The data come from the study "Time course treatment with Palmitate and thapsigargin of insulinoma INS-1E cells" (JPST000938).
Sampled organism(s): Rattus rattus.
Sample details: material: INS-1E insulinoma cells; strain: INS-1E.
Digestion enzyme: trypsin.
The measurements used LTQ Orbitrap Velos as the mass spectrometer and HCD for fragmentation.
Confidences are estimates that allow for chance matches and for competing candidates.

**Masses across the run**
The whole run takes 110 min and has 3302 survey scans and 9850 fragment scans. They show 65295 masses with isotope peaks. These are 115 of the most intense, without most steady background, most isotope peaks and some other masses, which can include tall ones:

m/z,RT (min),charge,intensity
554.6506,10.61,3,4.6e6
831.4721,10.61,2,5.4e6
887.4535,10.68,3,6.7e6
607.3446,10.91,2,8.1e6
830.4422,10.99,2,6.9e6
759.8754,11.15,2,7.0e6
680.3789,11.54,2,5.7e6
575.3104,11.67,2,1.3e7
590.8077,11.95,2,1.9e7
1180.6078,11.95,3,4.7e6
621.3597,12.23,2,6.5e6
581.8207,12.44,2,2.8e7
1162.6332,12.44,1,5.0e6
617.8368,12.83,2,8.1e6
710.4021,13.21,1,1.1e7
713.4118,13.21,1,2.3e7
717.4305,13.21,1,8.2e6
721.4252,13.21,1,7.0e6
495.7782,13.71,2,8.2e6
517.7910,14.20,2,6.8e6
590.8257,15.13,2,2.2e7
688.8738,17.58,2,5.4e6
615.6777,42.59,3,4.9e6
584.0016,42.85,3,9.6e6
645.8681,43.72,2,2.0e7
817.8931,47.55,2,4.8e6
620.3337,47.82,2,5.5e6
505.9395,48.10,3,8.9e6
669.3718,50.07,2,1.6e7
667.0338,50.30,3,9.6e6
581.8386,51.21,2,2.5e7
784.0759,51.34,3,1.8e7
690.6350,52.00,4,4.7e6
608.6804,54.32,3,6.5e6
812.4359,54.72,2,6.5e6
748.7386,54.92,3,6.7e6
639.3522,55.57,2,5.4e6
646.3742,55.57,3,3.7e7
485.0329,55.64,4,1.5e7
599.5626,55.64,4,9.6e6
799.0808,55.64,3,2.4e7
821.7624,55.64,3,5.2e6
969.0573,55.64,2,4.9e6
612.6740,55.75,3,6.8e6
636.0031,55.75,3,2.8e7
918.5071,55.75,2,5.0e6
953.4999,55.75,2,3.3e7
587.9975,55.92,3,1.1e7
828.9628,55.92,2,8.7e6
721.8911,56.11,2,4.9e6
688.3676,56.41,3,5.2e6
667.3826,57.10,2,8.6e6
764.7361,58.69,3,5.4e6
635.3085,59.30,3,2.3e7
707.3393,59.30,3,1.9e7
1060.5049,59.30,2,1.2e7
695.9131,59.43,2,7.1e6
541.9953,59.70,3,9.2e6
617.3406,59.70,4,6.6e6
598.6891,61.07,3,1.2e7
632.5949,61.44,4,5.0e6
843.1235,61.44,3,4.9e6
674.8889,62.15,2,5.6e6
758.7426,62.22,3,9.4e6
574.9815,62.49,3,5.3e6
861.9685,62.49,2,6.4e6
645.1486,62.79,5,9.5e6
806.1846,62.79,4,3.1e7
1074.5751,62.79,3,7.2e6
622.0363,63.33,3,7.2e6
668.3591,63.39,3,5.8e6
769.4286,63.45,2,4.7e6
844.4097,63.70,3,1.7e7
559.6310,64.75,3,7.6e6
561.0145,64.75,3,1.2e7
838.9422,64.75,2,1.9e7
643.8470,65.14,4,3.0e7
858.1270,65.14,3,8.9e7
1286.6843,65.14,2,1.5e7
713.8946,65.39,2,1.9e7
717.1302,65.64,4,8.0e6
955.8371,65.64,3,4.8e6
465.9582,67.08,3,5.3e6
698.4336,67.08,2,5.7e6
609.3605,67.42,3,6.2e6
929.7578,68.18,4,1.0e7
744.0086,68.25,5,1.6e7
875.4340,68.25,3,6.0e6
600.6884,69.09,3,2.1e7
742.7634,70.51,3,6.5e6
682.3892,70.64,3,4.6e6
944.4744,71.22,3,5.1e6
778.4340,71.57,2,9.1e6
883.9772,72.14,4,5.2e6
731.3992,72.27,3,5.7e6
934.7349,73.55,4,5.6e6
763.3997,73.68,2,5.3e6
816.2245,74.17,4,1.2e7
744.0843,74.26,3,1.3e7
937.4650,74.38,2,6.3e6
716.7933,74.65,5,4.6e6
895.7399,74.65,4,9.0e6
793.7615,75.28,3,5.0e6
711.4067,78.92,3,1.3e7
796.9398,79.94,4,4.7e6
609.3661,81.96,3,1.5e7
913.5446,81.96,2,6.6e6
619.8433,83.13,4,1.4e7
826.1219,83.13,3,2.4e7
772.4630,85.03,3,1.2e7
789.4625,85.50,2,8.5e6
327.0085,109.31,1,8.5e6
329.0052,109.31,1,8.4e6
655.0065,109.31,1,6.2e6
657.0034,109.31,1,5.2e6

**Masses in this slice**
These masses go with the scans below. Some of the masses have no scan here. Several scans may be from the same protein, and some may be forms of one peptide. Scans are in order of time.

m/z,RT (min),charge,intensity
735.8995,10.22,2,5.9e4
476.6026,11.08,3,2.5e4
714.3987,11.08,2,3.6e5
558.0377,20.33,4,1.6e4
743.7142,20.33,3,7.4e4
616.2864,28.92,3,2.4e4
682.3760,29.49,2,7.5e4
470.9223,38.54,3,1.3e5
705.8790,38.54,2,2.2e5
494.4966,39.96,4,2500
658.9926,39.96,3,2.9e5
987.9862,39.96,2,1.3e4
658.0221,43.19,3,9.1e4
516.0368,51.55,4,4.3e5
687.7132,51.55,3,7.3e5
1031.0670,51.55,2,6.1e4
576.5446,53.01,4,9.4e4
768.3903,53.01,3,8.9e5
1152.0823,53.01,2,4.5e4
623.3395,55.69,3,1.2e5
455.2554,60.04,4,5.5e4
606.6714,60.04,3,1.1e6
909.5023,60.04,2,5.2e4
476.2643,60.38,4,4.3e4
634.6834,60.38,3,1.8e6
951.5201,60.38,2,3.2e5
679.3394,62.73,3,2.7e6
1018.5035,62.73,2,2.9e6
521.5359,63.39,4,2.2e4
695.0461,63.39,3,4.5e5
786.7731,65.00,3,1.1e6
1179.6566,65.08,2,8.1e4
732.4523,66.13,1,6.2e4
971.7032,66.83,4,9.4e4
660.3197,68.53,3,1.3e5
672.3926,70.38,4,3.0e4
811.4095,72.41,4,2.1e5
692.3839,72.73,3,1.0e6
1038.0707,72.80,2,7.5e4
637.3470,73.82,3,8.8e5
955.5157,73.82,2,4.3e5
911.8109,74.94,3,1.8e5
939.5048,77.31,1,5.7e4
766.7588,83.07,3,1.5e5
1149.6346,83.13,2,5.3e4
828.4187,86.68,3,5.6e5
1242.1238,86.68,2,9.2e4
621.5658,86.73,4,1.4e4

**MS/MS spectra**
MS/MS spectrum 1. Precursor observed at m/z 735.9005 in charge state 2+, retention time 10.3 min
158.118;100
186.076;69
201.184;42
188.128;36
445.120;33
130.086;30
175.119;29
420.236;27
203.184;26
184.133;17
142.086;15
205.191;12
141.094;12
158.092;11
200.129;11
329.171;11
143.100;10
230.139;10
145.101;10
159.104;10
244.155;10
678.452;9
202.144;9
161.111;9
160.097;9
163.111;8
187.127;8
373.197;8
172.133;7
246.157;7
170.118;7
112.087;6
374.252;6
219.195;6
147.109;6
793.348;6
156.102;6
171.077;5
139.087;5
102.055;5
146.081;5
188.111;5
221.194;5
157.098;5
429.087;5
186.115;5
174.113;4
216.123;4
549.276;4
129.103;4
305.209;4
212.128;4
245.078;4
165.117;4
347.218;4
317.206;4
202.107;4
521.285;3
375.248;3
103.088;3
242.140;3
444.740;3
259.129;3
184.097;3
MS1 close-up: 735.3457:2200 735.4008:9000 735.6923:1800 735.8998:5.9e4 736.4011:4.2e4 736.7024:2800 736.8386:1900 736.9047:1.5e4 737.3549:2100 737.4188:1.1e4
Best match: [+304.2054]-DEEDK[+304.2054]AR
Certainty: probable
Source protein: AH receptor-interacting protein (Aip, Q5FWY5, Rattus norvegicus)
Ions assigned: 175.12 y1, 420.24 b1, 158.09 y1-NH3, 678.45 y3, 246.16 y2, 112.09 Imm-R-NH3, 793.35 b4, 102.06 Imm-E, 549.28 b2, 305.21 tag ion, 521.29 a2

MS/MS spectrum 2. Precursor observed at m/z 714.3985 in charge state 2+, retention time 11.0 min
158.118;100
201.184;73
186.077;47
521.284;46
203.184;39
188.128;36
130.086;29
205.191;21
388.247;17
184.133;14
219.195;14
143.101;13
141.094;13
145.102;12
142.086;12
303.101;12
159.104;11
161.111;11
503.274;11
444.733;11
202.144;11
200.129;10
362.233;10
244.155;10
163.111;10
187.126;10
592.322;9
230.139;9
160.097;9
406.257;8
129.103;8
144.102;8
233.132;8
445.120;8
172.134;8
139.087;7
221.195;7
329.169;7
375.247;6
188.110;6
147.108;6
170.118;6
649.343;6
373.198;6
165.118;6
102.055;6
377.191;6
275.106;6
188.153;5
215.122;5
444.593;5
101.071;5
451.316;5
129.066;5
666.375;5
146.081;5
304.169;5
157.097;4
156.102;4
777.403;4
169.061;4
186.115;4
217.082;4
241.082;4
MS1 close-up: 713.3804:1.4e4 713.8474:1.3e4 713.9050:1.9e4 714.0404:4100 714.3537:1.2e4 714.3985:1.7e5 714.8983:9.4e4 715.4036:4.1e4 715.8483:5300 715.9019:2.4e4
Best match: [+304.2054]-TDAGQEAK[+304.2054]
Certainty: probable
Source protein: Complement C3 (C3, P01026, Rattus norvegicus)
Ions assigned: 521.28 b2, 503.27 b2-H2O, 592.32 b3, 406.26 b1, 649.34 b4, 102.06 Imm-E, 101.07 Imm-Q, 451.32 y1, 777.40 b5

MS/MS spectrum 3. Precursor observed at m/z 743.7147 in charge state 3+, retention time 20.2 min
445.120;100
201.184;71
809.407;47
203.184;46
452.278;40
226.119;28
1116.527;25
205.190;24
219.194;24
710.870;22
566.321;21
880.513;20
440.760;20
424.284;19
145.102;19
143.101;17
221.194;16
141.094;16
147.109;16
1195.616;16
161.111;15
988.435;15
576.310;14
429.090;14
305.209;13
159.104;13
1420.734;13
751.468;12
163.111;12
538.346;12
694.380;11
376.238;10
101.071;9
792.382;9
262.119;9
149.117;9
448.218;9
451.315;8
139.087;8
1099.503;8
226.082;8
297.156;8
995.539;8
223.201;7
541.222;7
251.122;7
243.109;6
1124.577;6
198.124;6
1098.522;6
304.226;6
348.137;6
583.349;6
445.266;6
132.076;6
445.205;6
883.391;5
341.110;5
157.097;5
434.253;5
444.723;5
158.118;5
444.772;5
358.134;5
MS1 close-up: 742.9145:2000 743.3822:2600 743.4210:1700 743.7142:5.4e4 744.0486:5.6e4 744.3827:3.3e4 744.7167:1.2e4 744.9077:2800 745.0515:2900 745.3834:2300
Best match: [+304.2054]-FNQDPQAEDEGRSK[+304.2054]
Certainty: confident
Source protein: Arginyl-tRNA--protein transferase 1 (Ate1, A0A0G2JX45, Rattus norvegicus)
Ions assigned: 809.41 b4, 452.28 b1, 710.87 y10²⁺, 566.32 b2, 880.51 y5, 440.76 y5²⁺, 424.28 a1, 1195.62 y8, 305.21 tag ion, 1420.73 y10, 751.47 y4, 538.35 y2, 694.38 b3, 376.24 y4²⁺, 101.07 Imm-Q, 792.38 b4-NH3, 451.32 y1, 297.16 internal-PQA, 995.54 y6, 541.22 internal-PQAED, 1124.58 y7, 358.13 internal-NQD

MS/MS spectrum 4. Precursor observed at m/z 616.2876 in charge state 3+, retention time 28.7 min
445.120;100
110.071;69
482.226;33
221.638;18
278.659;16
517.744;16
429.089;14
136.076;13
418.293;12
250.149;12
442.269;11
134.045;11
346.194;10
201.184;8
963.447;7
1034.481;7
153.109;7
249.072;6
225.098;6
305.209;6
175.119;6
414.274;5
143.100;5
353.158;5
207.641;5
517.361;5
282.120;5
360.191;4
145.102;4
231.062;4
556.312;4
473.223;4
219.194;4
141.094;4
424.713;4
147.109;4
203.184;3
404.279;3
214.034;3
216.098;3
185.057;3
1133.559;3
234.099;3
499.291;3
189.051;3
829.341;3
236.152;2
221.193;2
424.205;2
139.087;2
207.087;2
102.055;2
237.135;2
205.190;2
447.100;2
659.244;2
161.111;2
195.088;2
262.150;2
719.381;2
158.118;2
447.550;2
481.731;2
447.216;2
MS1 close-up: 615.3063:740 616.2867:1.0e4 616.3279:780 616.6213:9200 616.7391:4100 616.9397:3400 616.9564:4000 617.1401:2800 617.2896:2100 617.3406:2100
Best match: [+304.2054]-HGGYEN[+0.9840]AVHSGALDD
Certainty: confident
Source protein: T-complex protein 1 subunit alpha (Tcp1, P28480, Rattus norvegicus)
Ions assigned: 110.07 Imm-H, 482.23 b6²⁺, 221.64 b1²⁺, 278.66 b3²⁺, 517.74 b7²⁺, 136.08 Imm-Y, 250.15 b2²⁺, 442.27 b1, 134.05 y1, 963.45 b6, 1034.48 b7, 249.07 y2, 225.10 internal-HS, 305.21 tag ion, 414.27 a1, 353.16 internal-HSGA, 282.12 internal-HSG, 360.19 b4²⁺, 231.06 y2-H2O, 556.31 b3, 473.22 b6-H2O²⁺, 424.71 b5²⁺, 216.10 internal-SGA, 1133.56 b8, 499.29 b2, 207.09 internal-HS-H2O, 102.06 Imm-E, 237.14 internal-VH, 719.38 b4

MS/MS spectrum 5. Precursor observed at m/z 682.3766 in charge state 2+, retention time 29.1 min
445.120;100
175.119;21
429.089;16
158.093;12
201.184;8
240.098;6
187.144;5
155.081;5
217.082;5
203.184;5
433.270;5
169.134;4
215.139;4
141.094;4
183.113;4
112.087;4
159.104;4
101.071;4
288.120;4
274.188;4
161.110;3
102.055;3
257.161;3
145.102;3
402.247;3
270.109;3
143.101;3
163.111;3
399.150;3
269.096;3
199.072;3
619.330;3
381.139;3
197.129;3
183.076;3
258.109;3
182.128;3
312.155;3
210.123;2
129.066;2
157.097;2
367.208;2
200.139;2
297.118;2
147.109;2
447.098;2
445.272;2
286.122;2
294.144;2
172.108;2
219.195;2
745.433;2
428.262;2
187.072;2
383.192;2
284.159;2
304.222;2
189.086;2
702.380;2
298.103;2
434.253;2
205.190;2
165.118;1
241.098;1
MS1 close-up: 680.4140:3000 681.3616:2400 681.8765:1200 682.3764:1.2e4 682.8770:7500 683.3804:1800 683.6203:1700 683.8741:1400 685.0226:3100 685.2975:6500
Best match: [+304.2054]-QADTLEQVR
Certainty: confident
Source protein: Rab GTPase-binding effector protein 2 (Rabep2, Q62835, Rattus norvegicus)
Ions assigned: 175.12 y1, 158.09 y1-NH3, 433.27 b1, 112.09 Imm-R-NH3, 101.07 Imm-Q, 274.19 y2, 102.06 Imm-E, 257.16 y2-NH3, 402.25 y3, 619.33 b3, 745.43 y6, 702.38 b4-H2O

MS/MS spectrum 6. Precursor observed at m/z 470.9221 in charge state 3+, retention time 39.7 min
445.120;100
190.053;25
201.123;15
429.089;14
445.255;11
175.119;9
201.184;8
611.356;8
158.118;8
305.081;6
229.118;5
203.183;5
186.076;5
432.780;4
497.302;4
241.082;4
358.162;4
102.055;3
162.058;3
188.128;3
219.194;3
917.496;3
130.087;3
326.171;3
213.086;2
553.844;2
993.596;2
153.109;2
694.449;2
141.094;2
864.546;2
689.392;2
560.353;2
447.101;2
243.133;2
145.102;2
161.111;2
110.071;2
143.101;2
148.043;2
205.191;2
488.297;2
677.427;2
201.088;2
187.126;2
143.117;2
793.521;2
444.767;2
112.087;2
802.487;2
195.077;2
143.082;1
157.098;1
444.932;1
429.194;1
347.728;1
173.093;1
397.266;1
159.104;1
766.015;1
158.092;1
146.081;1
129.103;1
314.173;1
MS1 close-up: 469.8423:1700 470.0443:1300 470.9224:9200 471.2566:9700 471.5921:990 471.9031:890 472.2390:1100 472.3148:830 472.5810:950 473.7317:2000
Best match: [+42.0106]-M[+15.9949]DLEAVSK[+304.2054]R
Certainty: confident
Source protein: Phosphoacetylglucosamine mutase (Pgm3, A6I1U8, Rattus norvegicus)
Ions assigned: 190.05 b1, 175.12 y1, 611.36 y8²⁺, 305.08 b2, 432.78 y5²⁺, 497.30 y6²⁺, 241.08 b2-CH4SO, 358.16 internal-DLE, 102.06 Imm-E, 162.06 a1, 553.84 y7²⁺, 993.60 y6, 694.45 y3, 864.55 y5, 488.30 y6-H2O²⁺, 677.43 y3-NH3, 793.52 y4, 112.09 Imm-R-NH3, 429.19 internal-DLEA, 347.73 y3²⁺, 397.27 y4²⁺, 158.09 y1-NH3, 314.17 internal-LEA

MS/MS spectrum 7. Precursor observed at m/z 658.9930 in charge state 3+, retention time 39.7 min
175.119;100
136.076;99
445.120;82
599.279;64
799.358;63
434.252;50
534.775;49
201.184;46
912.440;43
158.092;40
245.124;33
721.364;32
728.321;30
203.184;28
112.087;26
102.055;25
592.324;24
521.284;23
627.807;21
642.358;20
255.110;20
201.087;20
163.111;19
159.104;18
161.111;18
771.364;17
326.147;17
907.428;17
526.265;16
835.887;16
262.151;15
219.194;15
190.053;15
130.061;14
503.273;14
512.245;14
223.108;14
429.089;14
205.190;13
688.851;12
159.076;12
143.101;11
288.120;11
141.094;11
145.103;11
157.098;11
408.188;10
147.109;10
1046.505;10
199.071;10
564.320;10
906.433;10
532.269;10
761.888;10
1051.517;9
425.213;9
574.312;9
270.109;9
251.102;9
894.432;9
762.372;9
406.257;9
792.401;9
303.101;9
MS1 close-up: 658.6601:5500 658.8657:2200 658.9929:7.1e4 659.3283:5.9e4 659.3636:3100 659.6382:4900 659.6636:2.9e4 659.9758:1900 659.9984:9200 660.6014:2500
Best match: [+304.2054]-ESAEADRLAESSYSR
Certainty: confident
Source protein: Microtubule crosslinking factor 2 (Mtcl2, A0A8I5ZZ05, Rattus norvegicus)
Ions assigned: 175.12 y1, 136.08 Imm-Y, 599.28 y5, 799.36 y7, 434.25 b1, 534.78 y9²⁺, 912.44 y8, 158.09 y1-NH3, 245.12 y2-NH3, 721.36 b4, 728.32 y6, 112.09 Imm-R-NH3, 102.06 Imm-E, 592.32 b3, 521.28 b2, 627.81 y11²⁺, 201.09 internal-AE, 771.36 y14²⁺, 907.43 b6, 526.27 y9-NH3²⁺, 262.15 y2, 503.27 b2-H2O, 512.25 y4, 223.11 internal-SY-CO, 688.85 b10²⁺, 159.08 internal-SA, 288.12 internal-SAE, 408.19 y3-NH3, 1046.51 b7-NH3, 532.27 b7²⁺, 1051.52 y9-NH3, 425.21 y3, 574.31 b3-H2O, 270.11 internal-SAE-H2O, 251.10 internal-SY, 894.43 y8-H2O, 406.26 a1, 792.40 b5

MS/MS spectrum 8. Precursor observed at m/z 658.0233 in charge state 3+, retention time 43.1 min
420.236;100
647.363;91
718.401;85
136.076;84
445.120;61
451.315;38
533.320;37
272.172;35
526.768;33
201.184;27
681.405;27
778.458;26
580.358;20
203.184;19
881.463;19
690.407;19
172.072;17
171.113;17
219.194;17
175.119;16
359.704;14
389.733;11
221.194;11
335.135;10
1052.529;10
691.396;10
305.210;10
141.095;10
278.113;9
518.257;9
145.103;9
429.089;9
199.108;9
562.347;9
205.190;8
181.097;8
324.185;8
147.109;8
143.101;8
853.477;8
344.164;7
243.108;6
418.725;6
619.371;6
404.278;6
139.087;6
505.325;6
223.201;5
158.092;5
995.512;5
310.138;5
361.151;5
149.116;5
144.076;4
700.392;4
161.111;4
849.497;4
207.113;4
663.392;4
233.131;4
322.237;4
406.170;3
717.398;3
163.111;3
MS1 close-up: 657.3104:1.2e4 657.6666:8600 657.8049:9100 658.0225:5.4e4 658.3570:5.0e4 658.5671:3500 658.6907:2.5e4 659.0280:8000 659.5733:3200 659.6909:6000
Best match: [+304.2054]-DINAYNGAAPTEK[+304.2054]
Certainty: confident
Source protein: Peroxiredoxin-6 (Prdx6, O35244, Rattus norvegicus)
Ions assigned: 420.24 b1, 647.36 b3, 718.40 b4, 136.08 Imm-Y, 451.32 y1, 533.32 b2, 681.41 y3, 778.46 y4, 580.36 y2, 881.46 b5, 690.41 a4, 172.07 internal-NG, 171.11 internal-PT-CO, 389.73 y4²⁺, 335.14 internal-YNG, 1052.53 b7, 305.21 tag ion, 278.11 internal-YN, 199.11 internal-PT, 562.35 y2-H2O, 181.10 internal-PT-H2O, 853.48 a5, 243.11 internal-NGA, 619.37 a3, 505.33 a2, 995.51 b6, 144.08 internal-NG-CO, 700.39 b4-H2O, 849.50 y5, 663.39 y3-H2O, 406.17 internal-AYNG

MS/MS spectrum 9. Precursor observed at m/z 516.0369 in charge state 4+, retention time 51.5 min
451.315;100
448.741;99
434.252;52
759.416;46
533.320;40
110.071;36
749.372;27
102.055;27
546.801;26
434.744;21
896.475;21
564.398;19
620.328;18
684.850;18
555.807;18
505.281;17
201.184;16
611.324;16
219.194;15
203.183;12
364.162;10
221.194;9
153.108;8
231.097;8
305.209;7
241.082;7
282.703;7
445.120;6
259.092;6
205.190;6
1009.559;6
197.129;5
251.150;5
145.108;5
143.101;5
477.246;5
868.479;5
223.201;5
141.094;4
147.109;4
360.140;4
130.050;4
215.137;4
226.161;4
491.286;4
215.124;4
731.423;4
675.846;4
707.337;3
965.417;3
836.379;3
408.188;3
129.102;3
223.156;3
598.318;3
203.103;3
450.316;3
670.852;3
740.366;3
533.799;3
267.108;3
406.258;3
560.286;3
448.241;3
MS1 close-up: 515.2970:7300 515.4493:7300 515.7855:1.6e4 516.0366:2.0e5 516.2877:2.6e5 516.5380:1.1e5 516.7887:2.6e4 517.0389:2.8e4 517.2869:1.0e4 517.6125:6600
Best match: [+304.2054]-EVPEHITEEELK[+304.2054]
Certainty: confident
Source protein: tRNA methyltransferase 10 homolog C (Trmt10c, Q5U2R4, Rattus norvegicus)
Ions assigned: 451.32 y1, 448.74 b5²⁺, 434.25 b1, 759.42 b4, 533.32 b2, 110.07 Imm-H, 749.37 b10²⁺, 102.06 Imm-E, 546.80 b7-H2O²⁺, 896.48 b5, 564.40 y2, 620.33 b8²⁺, 684.85 b9²⁺, 555.81 b7²⁺, 505.28 b6²⁺, 611.32 b8-H2O²⁺, 364.16 internal-PEH, 231.10 internal-TE, 305.21 tag ion, 241.08 internal-EE-H2O, 282.70 y2²⁺, 259.09 internal-EE, 1009.56 b6, 197.13 internal-VP, 251.15 internal-HI, 477.25 internal-PEHI, 868.48 a5, 360.14 internal-TEE, 215.14 internal-IT, 226.16 y1²⁺, 731.42 a4, 675.85 b9-H2O²⁺, 707.34 internal-PEHITE, 223.16 internal-HI-CO, 203.10 internal-TE-CO, 740.37 b10-H2O²⁺, 267.11 internal-EH, 406.26 a1

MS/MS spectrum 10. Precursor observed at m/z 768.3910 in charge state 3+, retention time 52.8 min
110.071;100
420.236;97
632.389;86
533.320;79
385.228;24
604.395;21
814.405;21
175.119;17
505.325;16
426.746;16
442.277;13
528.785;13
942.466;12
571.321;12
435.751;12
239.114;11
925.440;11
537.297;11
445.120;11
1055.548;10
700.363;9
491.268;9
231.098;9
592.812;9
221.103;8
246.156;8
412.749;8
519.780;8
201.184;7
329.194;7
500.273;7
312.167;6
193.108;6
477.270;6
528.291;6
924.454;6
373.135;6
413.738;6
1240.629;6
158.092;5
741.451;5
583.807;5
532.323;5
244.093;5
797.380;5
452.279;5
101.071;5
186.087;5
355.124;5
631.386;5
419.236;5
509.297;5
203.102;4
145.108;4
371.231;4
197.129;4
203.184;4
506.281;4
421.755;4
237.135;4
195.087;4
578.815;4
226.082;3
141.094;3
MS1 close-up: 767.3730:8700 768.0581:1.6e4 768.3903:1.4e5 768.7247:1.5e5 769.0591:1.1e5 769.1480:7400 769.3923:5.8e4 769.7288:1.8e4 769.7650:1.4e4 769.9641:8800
Best match: [+304.2054]-DLVHTEGQLQNEEIM[+15.9949]AR
Certainty: confident
Source protein: Intraflagellar transport 25 (Ift25, B1WC57, Rattus norvegicus)
Ions assigned: 110.07 Imm-H, 420.24 b1, 632.39 b3, 533.32 b2, 385.23 b4²⁺, 604.40 a3, 814.41 y7-CH4SO, 175.12 y1, 505.33 a2, 426.75 b5-H2O²⁺, 442.28 y4-CH4SO, 528.79 b7²⁺, 942.47 y16²⁺, 571.32 y5-CH4SO, 435.75 b5²⁺, 239.11 internal-HT, 1055.55 y9-CH4SO, 700.36 y6-CH4SO, 491.27 b6-H2O²⁺, 231.10 internal-TE, 592.81 b8²⁺, 221.10 internal-HT-H2O, 246.16 y2, 519.78 b7-H2O²⁺, 329.19 y3-CH4SO, 500.27 b6²⁺, 373.14 internal-NEE, 1240.63 y11-CH4SO, 158.09 y1-NH3, 583.81 b8-H2O²⁺, 244.09 internal-NE, 101.07 Imm-Q, 186.09 internal-GQ, 355.12 internal-NEE-H2O, 203.10 internal-TE-CO, 506.28 y4, 237.14 internal-VH, 226.08 internal-NE-H2O

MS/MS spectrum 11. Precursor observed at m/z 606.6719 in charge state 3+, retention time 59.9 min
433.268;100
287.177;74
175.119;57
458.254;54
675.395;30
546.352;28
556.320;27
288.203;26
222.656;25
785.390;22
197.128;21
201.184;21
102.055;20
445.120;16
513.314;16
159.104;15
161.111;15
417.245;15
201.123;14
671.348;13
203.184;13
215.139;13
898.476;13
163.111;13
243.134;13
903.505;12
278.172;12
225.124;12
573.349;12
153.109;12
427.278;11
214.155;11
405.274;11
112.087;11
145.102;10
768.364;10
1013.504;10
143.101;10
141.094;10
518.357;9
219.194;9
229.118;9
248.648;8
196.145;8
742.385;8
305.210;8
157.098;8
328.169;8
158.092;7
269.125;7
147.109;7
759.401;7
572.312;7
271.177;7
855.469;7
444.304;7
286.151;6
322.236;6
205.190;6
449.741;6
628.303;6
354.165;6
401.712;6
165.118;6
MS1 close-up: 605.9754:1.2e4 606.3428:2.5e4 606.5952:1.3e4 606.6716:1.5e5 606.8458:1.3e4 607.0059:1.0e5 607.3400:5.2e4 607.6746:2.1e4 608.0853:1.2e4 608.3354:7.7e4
Best match: [+304.2054]-QLELDLNDERLR
Certainty: confident
Source protein: Unconventional myosin-Va (Myo5a, A0A8I5ZJ51, Rattus norvegicus)
Ions assigned: 433.27 b1, 287.18 y4²⁺, 175.12 y1, 458.25 y7²⁺, 675.40 b3, 546.35 b2, 556.32 y4-NH3, 288.20 y2, 222.66 y3²⁺, 785.39 y6-NH3, 102.06 Imm-E, 201.12 internal-LD-CO, 671.35 y5-NH3, 215.14 internal-LE-CO, 898.48 y7-NH3, 243.13 internal-LE, 903.51 b5, 278.17 y4-H2O²⁺, 225.12 internal-LE-H2O, 573.35 y4, 427.28 y3-NH3, 405.27 a1, 112.09 Imm-R-NH3, 1013.50 y8-NH3, 518.36 a2, 229.12 internal-LD, 305.21 tag ion, 158.09 y1-NH3, 572.31 y9²⁺, 271.18 y2-NH3, 444.30 y3, 286.15 internal-ER, 449.74 y7-NH3²⁺, 401.71 y6²⁺

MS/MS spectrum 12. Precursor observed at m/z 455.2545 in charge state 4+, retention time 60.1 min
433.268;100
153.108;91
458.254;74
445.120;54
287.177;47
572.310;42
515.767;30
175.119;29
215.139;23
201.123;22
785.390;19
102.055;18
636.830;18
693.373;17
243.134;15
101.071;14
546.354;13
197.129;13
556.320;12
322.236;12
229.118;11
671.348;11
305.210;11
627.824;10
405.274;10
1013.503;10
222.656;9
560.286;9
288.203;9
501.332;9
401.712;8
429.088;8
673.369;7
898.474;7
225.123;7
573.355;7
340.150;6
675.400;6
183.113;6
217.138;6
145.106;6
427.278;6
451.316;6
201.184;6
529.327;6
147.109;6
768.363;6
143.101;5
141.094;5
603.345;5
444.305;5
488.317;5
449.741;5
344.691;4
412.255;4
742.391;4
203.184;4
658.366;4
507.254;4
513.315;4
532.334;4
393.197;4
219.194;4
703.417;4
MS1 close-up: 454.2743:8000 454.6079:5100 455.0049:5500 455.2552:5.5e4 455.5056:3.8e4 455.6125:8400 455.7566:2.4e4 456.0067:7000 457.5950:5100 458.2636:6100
Same neutral mass as scan 11, in a different charge state and at about the same time. The peaks in common include scan 11's y1, y2, y3, y3²⁺, y4²⁺, y6²⁺, y7²⁺ and y9²⁺.
Best match: [+304.2054]-QLELDLNDERLR
Certainty: confident
Source protein: Unconventional myosin-Va (Myo5a, A0A8I5ZJ51, Rattus norvegicus)
Ions assigned: 433.27 b1, 458.25 y7²⁺, 287.18 y4²⁺, 572.31 y9²⁺, 515.77 y8²⁺, 175.12 y1, 215.14 internal-LE-CO, 201.12 internal-LD-CO, 785.39 y6-NH3, 102.06 Imm-E, 636.83 y10²⁺, 693.37 y11²⁺, 243.13 internal-LE, 101.07 Imm-Q, 546.35 b2, 556.32 y4-NH3, 229.12 internal-LD, 671.35 y5-NH3, 305.21 tag ion, 627.82 y10-H2O²⁺, 405.27 a1, 1013.50 y8-NH3, 222.66 y3²⁺, 288.20 y2, 401.71 y6²⁺, 898.47 y7-NH3, 225.12 internal-LE-H2O, 675.40 b3, 427.28 y3-NH3, 529.33 b2-NH3, 444.31 y3, 449.74 y7-NH3²⁺, 344.69 y5²⁺, 658.37 b3-NH3, 507.25 y8-NH3²⁺, 393.20 y6-NH3²⁺

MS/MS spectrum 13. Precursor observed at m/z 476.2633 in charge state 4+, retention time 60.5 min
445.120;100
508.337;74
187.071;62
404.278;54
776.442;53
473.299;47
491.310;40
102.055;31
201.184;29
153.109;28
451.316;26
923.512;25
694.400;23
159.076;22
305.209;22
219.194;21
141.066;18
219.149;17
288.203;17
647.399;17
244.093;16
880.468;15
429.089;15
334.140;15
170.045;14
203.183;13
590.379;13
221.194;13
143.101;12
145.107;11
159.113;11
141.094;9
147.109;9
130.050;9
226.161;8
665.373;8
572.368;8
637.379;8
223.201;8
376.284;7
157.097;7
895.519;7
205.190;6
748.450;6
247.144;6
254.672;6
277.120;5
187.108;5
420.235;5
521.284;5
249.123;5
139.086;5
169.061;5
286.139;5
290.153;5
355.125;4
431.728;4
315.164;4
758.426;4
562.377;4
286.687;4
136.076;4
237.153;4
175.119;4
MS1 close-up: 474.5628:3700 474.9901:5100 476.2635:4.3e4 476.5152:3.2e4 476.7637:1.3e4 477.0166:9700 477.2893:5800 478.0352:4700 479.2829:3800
Best match: [+304.2054]-VSVGEFVGEGEGK[+304.2054]
Certainty: confident
Source protein: Double-stranded RNA-binding protein Staufen homolog 1 (Stau1, Q66HP4, Rattus norvegicus)
Ions assigned: 508.34 y2, 187.07 internal-GE, 404.28 b1, 776.44 b5, 473.30 b2-H2O, 491.31 b2, 102.06 Imm-E, 451.32 y1, 923.51 b6, 694.40 y4, 159.08 internal-GE-CO, 305.21 tag ion, 219.15 internal-FV-CO, 647.40 b4, 244.09 internal-GEG, 880.47 y6, 334.14 internal-GEF, 590.38 b3, 159.11 internal-SV-CO, 226.16 y1²⁺, 572.37 b3-H2O, 637.38 y3, 376.28 a1, 157.10 internal-VG, 895.52 a6, 748.45 a5, 247.14 internal-FV, 254.67 y2²⁺, 277.12 internal-EF, 187.11 internal-SV, 249.12 internal-EF-CO, 169.06 internal-GE-H2O, 286.14 internal-VGE, 431.73 y6-H2O²⁺, 758.43 b5-H2O

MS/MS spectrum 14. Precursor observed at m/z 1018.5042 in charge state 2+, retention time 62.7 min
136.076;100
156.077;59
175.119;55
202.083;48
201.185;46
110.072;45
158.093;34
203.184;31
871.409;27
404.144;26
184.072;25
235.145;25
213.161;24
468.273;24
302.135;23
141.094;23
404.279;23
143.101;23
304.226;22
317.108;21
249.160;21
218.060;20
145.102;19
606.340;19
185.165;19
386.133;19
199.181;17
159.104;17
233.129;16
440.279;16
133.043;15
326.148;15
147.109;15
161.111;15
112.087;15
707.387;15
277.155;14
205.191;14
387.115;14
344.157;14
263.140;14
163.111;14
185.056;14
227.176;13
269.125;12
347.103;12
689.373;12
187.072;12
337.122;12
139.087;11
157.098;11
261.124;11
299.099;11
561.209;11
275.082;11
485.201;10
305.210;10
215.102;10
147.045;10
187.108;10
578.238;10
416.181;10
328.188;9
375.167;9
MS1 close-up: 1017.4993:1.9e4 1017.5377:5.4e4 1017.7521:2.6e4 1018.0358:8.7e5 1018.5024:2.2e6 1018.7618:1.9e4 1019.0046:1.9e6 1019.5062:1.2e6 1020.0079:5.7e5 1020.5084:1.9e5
Best match: [+304.2054]-YSNSDVIIYVGC[+57.0215]GER
Certainty: probable
Source protein: V-type proton ATPase catalytic subunit A (Atp6v1a, A0A1W2Q641, Rattus norvegicus)
Ions assigned: 136.08 Imm-Y, 175.12 y1, 158.09 y1-NH3, 871.41 b5, 404.14 internal-SNSD, 468.27 b1, 302.14 internal-SDV, 317.11 internal-NSD, 440.28 a1, 133.04 Imm-C(cam), 112.09 Imm-R-NH3, 344.16 y3-NH3, 347.10 internal-C[+57.0215]GE, 299.10 internal-NSD-H2O, 561.21 y5-NH3, 275.08 internal-GC[+57.0215]G, 305.21 tag ion, 578.24 y5, 416.18 internal-NSDV, 328.19 internal-DVI

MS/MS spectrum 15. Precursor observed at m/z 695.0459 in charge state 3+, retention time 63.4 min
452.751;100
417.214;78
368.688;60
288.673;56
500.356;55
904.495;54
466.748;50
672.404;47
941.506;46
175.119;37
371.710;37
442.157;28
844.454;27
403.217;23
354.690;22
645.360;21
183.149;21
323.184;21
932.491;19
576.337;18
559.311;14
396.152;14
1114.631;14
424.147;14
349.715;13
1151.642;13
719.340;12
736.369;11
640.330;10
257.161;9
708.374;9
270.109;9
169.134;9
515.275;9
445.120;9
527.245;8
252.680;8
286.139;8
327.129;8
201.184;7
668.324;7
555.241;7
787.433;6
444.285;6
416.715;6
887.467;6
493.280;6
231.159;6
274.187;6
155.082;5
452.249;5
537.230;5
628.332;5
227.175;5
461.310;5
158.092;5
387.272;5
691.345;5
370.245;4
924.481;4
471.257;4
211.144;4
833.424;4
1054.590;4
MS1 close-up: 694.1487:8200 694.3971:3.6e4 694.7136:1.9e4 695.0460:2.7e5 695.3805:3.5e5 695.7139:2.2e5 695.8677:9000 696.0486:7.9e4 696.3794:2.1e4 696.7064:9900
Best match: [+304.2054]-RDC[+57.0215]PVPLPGDGDLLVR
Certainty: confident
Source protein: 15-oxoprostaglandin 13-reductase (Ptgr3, D4A264, Rattus norvegicus)
Ions assigned: 417.21 b4²⁺, 368.69 b3²⁺, 288.67 b2²⁺, 500.36 y4, 904.50 a5, 466.75 b5²⁺, 672.40 y6, 941.51 y9, 175.12 y1, 442.16 internal-PGDGD, 844.45 y8, 183.15 internal-PL-CO, 932.49 b5, 576.34 b2, 559.31 b2-NH3, 1151.64 y11, 719.34 b3-NH3, 736.37 b3, 257.16 y2-NH3, 708.37 a3, 270.11 internal-PGD, 515.28 b6²⁺, 286.14 internal-GDL, 327.13 internal-PGDG, 555.24 internal-PGDGDL, 787.43 y7, 231.16 b1²⁺, 274.19 y2, 155.08 internal-PG, 227.18 internal-LL, 461.31 b1, 158.09 y1-NH3, 387.27 y3, 370.25 y3-NH3, 924.48 y9-NH3, 471.26 y9²⁺, 211.14 internal-PL, 833.42 b4, 1054.59 y10

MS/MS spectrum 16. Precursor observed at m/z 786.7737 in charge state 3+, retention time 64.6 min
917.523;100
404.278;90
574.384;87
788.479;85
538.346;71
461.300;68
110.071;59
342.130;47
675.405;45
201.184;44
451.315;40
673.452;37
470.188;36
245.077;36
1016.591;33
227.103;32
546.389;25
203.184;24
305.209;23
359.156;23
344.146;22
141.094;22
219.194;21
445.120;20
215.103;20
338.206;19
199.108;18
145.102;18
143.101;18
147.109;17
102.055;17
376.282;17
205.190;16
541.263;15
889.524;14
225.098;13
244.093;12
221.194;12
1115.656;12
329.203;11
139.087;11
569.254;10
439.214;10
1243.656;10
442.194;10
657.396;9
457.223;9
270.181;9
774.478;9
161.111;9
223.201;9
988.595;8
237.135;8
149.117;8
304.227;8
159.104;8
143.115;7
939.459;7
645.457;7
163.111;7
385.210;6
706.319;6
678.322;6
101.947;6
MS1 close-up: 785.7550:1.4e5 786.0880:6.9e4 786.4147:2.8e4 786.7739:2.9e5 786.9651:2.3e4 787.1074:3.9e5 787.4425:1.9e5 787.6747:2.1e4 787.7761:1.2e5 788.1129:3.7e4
Best match: [+304.2054]-VGLVDEVVPEDQVHSK[+304.2054]
Certainty: confident
Source protein: Enoyl-CoA delta isomerase 1, mitochondrial (Eci1, P23965, Rattus norvegicus)
Ions assigned: 917.52 b6, 404.28 b1, 574.38 b3, 788.48 b5, 538.35 y2, 461.30 b2, 110.07 Imm-H, 342.13 internal-PED, 675.41 y3, 451.32 y1, 673.45 b4, 470.19 internal-PEDQ, 245.08 internal-DE, 1016.59 b7, 227.10 internal-PE, 546.39 a3, 305.21 tag ion, 344.15 internal-VDE, 215.10 internal-VD, 338.21 y3²⁺, 199.11 internal-PE-CO, 102.06 Imm-E, 376.28 a1, 889.52 a6, 225.10 internal-HS, 244.09 internal-DQ, 1115.66 b8, 329.20 y3-H2O²⁺, 569.25 internal-PEDQV, 1243.66 y8, 657.40 y3-H2O, 457.22 internal-LVDE, 270.18 internal-GLV, 774.48 y4, 988.60 a7, 237.14 internal-VH, 645.46 a4, 385.21 internal-GLVD, 706.32 internal-PEDQVH

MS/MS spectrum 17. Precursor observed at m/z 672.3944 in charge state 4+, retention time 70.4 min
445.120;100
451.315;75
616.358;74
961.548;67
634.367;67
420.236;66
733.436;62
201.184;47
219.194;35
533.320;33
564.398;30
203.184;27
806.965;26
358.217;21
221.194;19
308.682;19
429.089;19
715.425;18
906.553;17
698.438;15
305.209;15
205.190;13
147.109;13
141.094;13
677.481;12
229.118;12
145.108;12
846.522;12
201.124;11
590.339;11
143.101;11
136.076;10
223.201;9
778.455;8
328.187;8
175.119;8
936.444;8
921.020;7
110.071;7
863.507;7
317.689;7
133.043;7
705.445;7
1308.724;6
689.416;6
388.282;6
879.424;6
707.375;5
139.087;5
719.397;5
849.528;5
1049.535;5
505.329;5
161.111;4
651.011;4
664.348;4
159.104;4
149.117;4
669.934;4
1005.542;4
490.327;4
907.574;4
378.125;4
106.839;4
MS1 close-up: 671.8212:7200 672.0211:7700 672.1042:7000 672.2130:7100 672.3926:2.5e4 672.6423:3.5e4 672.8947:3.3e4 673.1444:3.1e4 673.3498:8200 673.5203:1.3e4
Best match: [+304.2054]-DITVLDLGC[+57.0215]GK[+304.2054]GGDLLK[+304.2054]
Certainty: confident
Source protein: mRNA cap guanine-N(7) methyltransferase (Rnmt, Q5U2U7, Rattus norvegicus)
Ions assigned: 451.32 y1, 616.36 b3-H2O, 961.55 b6, 634.37 b3, 420.24 b1, 733.44 b4, 533.32 b2, 564.40 y2, 806.97 y10²⁺, 715.43 b4-H2O, 906.55 y6, 698.44 y8²⁺, 305.21 tag ion, 677.48 y3, 229.12 internal-LD, 846.52 b5, 201.12 internal-TV, 778.46 y9²⁺, 328.19 internal-VLD, 921.02 y12²⁺, 863.51 y11²⁺, 133.04 Imm-C(cam), 705.45 a4, 707.38 internal-GC[+57.0215]GK[+304.2054], 849.53 y5, 505.33 a2, 669.93 y7²⁺, 1005.54 b14²⁺, 490.33 internal-GK[+304.2054]

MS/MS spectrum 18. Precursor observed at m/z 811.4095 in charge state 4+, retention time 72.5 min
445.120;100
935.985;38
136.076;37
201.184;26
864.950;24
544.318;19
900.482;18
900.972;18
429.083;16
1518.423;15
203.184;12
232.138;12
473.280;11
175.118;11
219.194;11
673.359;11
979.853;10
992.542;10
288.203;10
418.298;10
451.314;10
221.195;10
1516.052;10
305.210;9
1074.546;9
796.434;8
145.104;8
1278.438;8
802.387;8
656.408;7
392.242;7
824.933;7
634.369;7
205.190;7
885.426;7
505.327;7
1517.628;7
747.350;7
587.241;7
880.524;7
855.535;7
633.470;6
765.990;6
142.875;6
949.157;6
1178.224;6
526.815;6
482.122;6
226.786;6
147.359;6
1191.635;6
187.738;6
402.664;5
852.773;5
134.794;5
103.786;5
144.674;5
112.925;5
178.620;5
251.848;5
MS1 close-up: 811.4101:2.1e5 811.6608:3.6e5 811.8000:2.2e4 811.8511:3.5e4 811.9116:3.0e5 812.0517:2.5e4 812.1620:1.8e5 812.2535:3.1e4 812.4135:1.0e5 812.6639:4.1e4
Best match: [+304.2054]-SISDK[+304.2054]QQW[+31.9898]DAAIYFM[+15.9949]EEALQGR
Certainty: probable
Source protein: Dynamin-like GTPase OPA1, mitochondrial (Opa1, Q2TA68, Rattus norvegicus)
Ions assigned: 935.99 b11²⁺, 136.08 Imm-Y, 864.95 b9²⁺, 544.32 y5, 232.14 y2, 473.28 y4, 175.12 y1, 673.36 y6, 305.21 tag ion, 392.24 b1, 634.37 b6²⁺, 885.43 y8-CH4SO, 505.33 b2

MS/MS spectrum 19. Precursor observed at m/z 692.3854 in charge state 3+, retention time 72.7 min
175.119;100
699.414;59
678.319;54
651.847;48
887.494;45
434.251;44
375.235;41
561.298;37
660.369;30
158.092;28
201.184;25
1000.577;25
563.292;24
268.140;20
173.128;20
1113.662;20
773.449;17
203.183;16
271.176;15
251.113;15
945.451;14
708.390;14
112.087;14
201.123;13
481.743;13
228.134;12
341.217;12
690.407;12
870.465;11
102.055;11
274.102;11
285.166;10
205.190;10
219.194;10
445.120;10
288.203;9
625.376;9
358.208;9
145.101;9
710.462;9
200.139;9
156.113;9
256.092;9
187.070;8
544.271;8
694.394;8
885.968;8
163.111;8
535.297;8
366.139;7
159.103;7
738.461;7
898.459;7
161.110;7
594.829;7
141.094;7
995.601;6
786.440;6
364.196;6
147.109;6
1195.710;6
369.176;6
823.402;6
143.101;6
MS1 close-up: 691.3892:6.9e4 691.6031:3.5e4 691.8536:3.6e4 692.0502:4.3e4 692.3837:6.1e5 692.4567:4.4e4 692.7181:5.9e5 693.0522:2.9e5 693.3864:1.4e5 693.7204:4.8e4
Best match: [+304.2054]-EEDQRLINLVGESLR
Certainty: confident
Source protein: Large proline-rich protein BAG6 (Bag6, Q6MG49, Rattus norvegicus)
Ions assigned: 175.12 y1, 699.41 y12²⁺, 678.32 b3, 651.85 b8²⁺, 887.49 y8, 434.25 b1, 375.24 y3, 561.30 y5, 660.37 y6, 158.09 y1-NH3, 1000.58 y9, 563.29 b2, 173.13 internal-SL-CO, 1113.66 y10, 773.45 y7, 271.18 y2-NH3, 945.45 b5-NH3, 708.39 b9²⁺, 112.09 Imm-R-NH3, 201.12 internal-SL, 481.74 b5²⁺, 228.13 internal-IN, 341.22 internal-LIN, 690.41 y12-H2O²⁺, 870.47 y8-NH3, 102.06 Imm-E, 274.10 internal-GES, 285.17 internal-QR, 288.20 y2, 358.21 y3-NH3, 200.14 internal-IN-CO, 256.09 internal-GES-H2O, 187.07 internal-GE, 544.27 y5-NH3, 885.97 b13-NH3²⁺, 535.30 a2, 594.83 b7²⁺, 786.44 b11²⁺

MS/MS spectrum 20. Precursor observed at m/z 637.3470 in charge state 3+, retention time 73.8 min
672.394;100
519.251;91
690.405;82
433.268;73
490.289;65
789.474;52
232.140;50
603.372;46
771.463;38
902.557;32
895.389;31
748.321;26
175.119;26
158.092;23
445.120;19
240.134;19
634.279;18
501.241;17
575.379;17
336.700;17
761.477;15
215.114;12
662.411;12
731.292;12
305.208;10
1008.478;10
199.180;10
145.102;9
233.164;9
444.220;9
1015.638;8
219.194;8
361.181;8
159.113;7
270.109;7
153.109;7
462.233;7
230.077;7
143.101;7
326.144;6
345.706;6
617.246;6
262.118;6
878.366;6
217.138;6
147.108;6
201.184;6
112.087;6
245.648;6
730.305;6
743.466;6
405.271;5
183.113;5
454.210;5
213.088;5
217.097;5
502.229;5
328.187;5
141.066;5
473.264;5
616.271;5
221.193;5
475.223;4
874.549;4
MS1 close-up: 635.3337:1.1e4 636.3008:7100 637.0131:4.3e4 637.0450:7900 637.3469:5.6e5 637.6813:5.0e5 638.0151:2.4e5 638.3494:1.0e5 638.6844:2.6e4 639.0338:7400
Best match: [+304.2054]-QGLSVLLFNDGTEGR
Certainty: confident
Source protein: Phosphoacetylglucosamine mutase (Pgm3, A6I1U8, Rattus norvegicus)
Ions assigned: 672.39 b4-H2O, 519.25 y5, 690.41 b4, 433.27 b1, 490.29 b2, 789.47 b5, 232.14 y2, 603.37 b3, 771.46 b5-H2O, 902.56 b6, 895.39 y8, 748.32 y7, 175.12 y1, 158.09 y1-NH3, 634.28 y6, 501.24 y5-H2O, 575.38 a3, 761.48 a5, 215.11 y2-NH3, 662.41 a4, 731.29 y7-NH3, 305.21 tag ion, 1008.48 y9, 444.22 y4-H2O, 1015.64 b7, 361.18 y3, 462.23 y4, 230.08 internal-ND, 617.25 y6-NH3, 262.12 internal-FN, 878.37 y8-NH3, 112.09 Imm-R-NH3, 730.31 y7-H2O, 405.27 a1, 502.23 y5-NH3, 473.26 b2-NH3, 616.27 y6-H2O

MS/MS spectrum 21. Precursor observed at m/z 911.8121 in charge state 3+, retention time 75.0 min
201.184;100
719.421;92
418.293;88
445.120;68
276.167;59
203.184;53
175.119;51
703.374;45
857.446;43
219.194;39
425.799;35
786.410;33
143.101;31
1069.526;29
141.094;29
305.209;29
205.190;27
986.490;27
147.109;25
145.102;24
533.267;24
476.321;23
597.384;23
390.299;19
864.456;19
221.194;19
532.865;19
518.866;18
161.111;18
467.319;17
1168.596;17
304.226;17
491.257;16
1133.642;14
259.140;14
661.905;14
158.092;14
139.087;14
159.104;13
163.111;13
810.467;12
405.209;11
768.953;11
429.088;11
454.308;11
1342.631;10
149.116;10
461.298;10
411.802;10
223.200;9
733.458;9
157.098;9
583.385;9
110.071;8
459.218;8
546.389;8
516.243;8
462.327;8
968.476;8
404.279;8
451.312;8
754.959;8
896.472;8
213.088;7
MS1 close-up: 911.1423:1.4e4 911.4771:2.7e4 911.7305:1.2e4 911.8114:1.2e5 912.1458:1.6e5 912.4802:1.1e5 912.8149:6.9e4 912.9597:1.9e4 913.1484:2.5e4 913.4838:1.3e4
Best match: [+304.2054]-LK[+304.2054]TLEEDVM[+15.9949]EAM[+15.9949]GIQETR
Certainty: confident
Source protein: Large ribosomal subunit protein uL24m (Mrpl24, Q66H47, Rattus norvegicus)
Ions assigned: 719.42 b7²⁺, 418.29 b1, 276.17 y2, 175.12 y1, 703.37 y6, 857.45 y8-CH4SO, 425.80 b2²⁺, 786.41 y7-CH4SO, 305.21 tag ion, 986.49 y9-CH4SO, 533.27 y4, 476.32 b3²⁺, 597.38 b5²⁺, 390.30 a1, 532.87 b4²⁺, 467.32 b3-H2O²⁺, 259.14 y2-NH3, 661.91 b6²⁺, 158.09 y1-NH3, 405.21 y3, 768.95 b8²⁺, 516.24 y4-NH3

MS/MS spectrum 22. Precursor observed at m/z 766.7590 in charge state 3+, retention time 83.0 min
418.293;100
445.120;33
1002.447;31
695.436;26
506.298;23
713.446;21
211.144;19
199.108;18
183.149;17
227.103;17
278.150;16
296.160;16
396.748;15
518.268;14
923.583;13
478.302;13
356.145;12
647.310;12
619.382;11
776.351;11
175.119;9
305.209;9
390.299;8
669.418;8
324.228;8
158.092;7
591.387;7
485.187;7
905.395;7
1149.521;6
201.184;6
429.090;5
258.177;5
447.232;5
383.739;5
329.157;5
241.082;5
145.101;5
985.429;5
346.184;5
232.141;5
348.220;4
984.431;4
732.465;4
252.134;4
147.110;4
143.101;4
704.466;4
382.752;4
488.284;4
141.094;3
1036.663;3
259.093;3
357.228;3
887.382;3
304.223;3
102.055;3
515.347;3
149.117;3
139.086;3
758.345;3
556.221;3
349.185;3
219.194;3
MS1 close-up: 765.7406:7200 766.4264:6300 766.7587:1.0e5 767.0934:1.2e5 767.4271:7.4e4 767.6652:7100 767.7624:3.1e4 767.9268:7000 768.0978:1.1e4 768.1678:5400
Best match: [+304.2054]-LPPTPLLLFPEEEATNGR
Certainty: confident
Source protein: Lipid droplet-regulating VLDL assembly factor AUP1 (Aup1, A1L134, Rattus norvegicus)
Ions assigned: 418.29 b1, 1002.45 y9, 695.44 b4-H2O, 506.30 internal-PPTPL, 713.45 b4, 211.14 internal-PL, 199.11 internal-PT, 183.15 internal-PL-CO, 227.10 internal-PE, 278.15 internal-PPT-H2O, 296.16 internal-PPT, 518.27 y5, 923.58 b6, 356.15 internal-PEE, 647.31 y6, 619.38 internal-PPTPLL, 776.35 y7, 175.12 y1, 305.21 tag ion, 390.30 a1, 324.23 internal-PLL, 158.09 y1-NH3, 485.19 internal-PEEE, 905.40 y8, 1149.52 y10, 447.23 y4, 329.16 y3-NH3, 241.08 internal-EE-H2O, 985.43 y9-NH3, 346.18 y3, 232.14 y2, 984.43 y9-H2O, 1036.66 b7, 259.09 internal-EE, 887.38 y8-H2O, 102.06 Imm-E, 515.35 b2, 758.35 y7-H2O, 556.22 internal-PEEEA

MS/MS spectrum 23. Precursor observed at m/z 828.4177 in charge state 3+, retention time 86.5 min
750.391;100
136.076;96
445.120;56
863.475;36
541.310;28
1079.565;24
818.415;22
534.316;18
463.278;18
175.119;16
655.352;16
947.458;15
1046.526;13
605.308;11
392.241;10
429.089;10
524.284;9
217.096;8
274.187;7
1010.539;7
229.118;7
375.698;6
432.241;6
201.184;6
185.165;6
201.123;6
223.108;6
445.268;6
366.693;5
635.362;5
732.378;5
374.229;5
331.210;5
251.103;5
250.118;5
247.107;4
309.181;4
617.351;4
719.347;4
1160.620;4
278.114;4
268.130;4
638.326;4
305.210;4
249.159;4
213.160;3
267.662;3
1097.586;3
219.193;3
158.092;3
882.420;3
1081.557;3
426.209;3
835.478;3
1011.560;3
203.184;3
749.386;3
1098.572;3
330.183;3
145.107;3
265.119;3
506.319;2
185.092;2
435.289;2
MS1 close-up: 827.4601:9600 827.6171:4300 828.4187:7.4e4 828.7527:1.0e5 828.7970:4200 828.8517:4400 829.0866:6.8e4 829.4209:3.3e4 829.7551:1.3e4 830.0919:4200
Best match: [+304.2054]-SAATDIFSYLVEYNPSM[+15.9949]VR
Certainty: confident
Source protein: SMEK homolog 1 (Ppp4r3a, A0A8I6AS21, Rattus norvegicus)
Ions assigned: 750.39 b5, 136.08 Imm-Y, 863.48 b6, 541.31 y5-CH4SO, 1079.57 b8-H2O, 818.42 y7-CH4SO, 534.32 b3, 463.28 b2, 175.12 y1, 655.35 y6-CH4SO, 947.46 y8-CH4SO, 1046.53 y18²⁺, 605.31 y5, 392.24 b1, 274.19 y2, 1010.54 b7, 229.12 internal-DI, 185.17 internal-LV-CO, 201.12 internal-DI-CO, 223.11 internal-SY-CO, 445.27 b2-H2O, 635.36 b4, 732.38 b5-H2O, 251.10 internal-SY, 250.12 internal-YN-CO, 247.11 internal-M[+15.9949]V, 617.35 b4-H2O, 719.35 y6, 278.11 internal-YN, 305.21 tag ion, 213.16 internal-LV, 1097.59 b8, 158.09 y1-NH3, 882.42 y7, 835.48 a6, 1098.57 b8+i, 506.32 a3, 185.09 internal-PS, 435.29 a2

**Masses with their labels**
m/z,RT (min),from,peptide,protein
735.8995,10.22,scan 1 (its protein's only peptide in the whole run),[+304.2054]-DEEDK[+304.2054]AR,Aip (rests on one peptide)
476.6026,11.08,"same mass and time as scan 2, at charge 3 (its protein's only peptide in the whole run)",[+304.2054]-TDAGQEAK[+304.2054],C3 (rests on one peptide)
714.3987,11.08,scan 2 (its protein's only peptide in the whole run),[+304.2054]-TDAGQEAK[+304.2054],C3 (rests on one peptide)
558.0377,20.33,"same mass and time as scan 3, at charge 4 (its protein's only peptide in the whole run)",[+304.2054]-FNQDPQAEDEGRSK[+304.2054],Ate1 (rests on one peptide)
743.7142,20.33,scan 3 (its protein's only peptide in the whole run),[+304.2054]-FNQDPQAEDEGRSK[+304.2054],Ate1 (rests on one peptide)
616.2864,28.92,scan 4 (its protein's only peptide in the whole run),[+304.2054]-HGGYEN[+0.9840]AVHSGALDD,Tcp1 (rests on one peptide)
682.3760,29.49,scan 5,[+304.2054]-QADTLEQVR,Rabep2
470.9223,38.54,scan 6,[+42.0106]-M[+15.9949]DLEAVSK[+304.2054]R,Pgm3
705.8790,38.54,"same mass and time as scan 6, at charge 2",[+42.0106]-M[+15.9949]DLEAVSK[+304.2054]R,Pgm3
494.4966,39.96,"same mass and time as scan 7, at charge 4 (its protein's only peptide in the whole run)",[+304.2054]-ESAEADRLAESSYSR,Mtcl2 (rests on one peptide)
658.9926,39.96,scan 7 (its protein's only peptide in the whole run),[+304.2054]-ESAEADRLAESSYSR,Mtcl2 (rests on one peptide)
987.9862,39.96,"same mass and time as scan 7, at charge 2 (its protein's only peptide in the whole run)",[+304.2054]-ESAEADRLAESSYSR,Mtcl2 (rests on one peptide)
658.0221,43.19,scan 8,[+304.2054]-DINAYNGAAPTEK[+304.2054],Prdx6
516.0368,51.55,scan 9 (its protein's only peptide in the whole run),[+304.2054]-EVPEHITEEELK[+304.2054],Trmt10c (rests on one peptide)
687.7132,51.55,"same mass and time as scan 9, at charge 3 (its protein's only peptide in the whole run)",[+304.2054]-EVPEHITEEELK[+304.2054],Trmt10c (rests on one peptide)
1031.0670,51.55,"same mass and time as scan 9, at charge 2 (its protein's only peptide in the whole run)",[+304.2054]-EVPEHITEEELK[+304.2054],Trmt10c (rests on one peptide)
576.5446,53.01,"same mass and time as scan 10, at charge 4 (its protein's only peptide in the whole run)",[+304.2054]-DLVHTEGQLQNEEIM[+15.9949]AR,Ift25 (rests on one peptide)
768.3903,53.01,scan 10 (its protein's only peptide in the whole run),[+304.2054]-DLVHTEGQLQNEEIM[+15.9949]AR,Ift25 (rests on one peptide)
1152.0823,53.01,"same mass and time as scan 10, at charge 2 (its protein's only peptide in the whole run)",[+304.2054]-DLVHTEGQLQNEEIM[+15.9949]AR,Ift25 (rests on one peptide)
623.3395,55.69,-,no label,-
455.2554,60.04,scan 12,[+304.2054]-QLELDLNDERLR,Myo5a
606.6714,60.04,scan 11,[+304.2054]-QLELDLNDERLR,Myo5a
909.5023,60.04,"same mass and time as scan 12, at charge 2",[+304.2054]-QLELDLNDERLR,Myo5a
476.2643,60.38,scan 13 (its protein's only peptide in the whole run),[+304.2054]-VSVGEFVGEGEGK[+304.2054],Stau1 (rests on one peptide)
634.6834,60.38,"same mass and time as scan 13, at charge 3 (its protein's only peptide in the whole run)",[+304.2054]-VSVGEFVGEGEGK[+304.2054],Stau1 (rests on one peptide)
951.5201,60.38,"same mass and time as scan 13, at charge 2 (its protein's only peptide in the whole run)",[+304.2054]-VSVGEFVGEGEGK[+304.2054],Stau1 (rests on one peptide)
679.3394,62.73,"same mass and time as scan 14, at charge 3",[+304.2054]-YSNSDVIIYVGC[+57.0215]GER,Atp6v1a
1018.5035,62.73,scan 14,[+304.2054]-YSNSDVIIYVGC[+57.0215]GER,Atp6v1a
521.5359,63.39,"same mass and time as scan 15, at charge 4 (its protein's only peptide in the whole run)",[+304.2054]-RDC[+57.0215]PVPLPGDGDLLVR,Ptgr3 (rests on one peptide)
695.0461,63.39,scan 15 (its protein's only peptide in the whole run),[+304.2054]-RDC[+57.0215]PVPLPGDGDLLVR,Ptgr3 (rests on one peptide)
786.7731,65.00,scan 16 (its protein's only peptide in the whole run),[+304.2054]-VGLVDEVVPEDQVHSK[+304.2054],Eci1 (rests on one peptide)
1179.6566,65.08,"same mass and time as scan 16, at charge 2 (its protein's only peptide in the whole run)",[+304.2054]-VGLVDEVVPEDQVHSK[+304.2054],Eci1 (rests on one peptide)
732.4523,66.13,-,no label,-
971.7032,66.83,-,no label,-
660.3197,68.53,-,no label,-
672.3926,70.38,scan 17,[+304.2054]-DITVLDLGC[+57.0215]GK[+304.2054]GGDLLK[+304.2054],Rnmt
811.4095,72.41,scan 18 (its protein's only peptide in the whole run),[+304.2054]-SISDK[+304.2054]QQW[+31.9898]DAAIYFM[+15.9949]EEALQGR,Opa1 (rests on one peptide)
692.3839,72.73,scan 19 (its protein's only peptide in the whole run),[+304.2054]-EEDQRLINLVGESLR,Bag6 (rests on one peptide)
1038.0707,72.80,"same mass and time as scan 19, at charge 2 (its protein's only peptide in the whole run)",[+304.2054]-EEDQRLINLVGESLR,Bag6 (rests on one peptide)
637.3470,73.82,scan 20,[+304.2054]-QGLSVLLFNDGTEGR,Pgm3
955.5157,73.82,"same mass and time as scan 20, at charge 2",[+304.2054]-QGLSVLLFNDGTEGR,Pgm3
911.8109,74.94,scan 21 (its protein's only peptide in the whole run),[+304.2054]-LK[+304.2054]TLEEDVM[+15.9949]EAM[+15.9949]GIQETR,Mrpl24 (rests on one peptide)
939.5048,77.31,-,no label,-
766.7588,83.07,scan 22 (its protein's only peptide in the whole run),[+304.2054]-LPPTPLLLFPEEEATNGR,Aup1 (rests on one peptide)
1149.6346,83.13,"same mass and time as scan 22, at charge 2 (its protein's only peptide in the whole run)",[+304.2054]-LPPTPLLLFPEEEATNGR,Aup1 (rests on one peptide)
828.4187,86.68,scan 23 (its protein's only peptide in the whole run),[+304.2054]-SAATDIFSYLVEYNPSM[+15.9949]VR,Ppp4r3a (rests on one peptide)
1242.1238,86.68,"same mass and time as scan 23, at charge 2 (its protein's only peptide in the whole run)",[+304.2054]-SAATDIFSYLVEYNPSM[+15.9949]VR,Ppp4r3a (rests on one peptide)
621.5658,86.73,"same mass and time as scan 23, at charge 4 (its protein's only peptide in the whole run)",[+304.2054]-SAATDIFSYLVEYNPSM[+15.9949]VR,Ppp4r3a (rests on one peptide)

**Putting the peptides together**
- Scans 6 and 20: 2 peptides of Phosphoacetylglucosamine mutase (Pgm3, A6I1U8, Rattus norvegicus). These scans cover residues 1-9 and 230-244 of its 552 residues.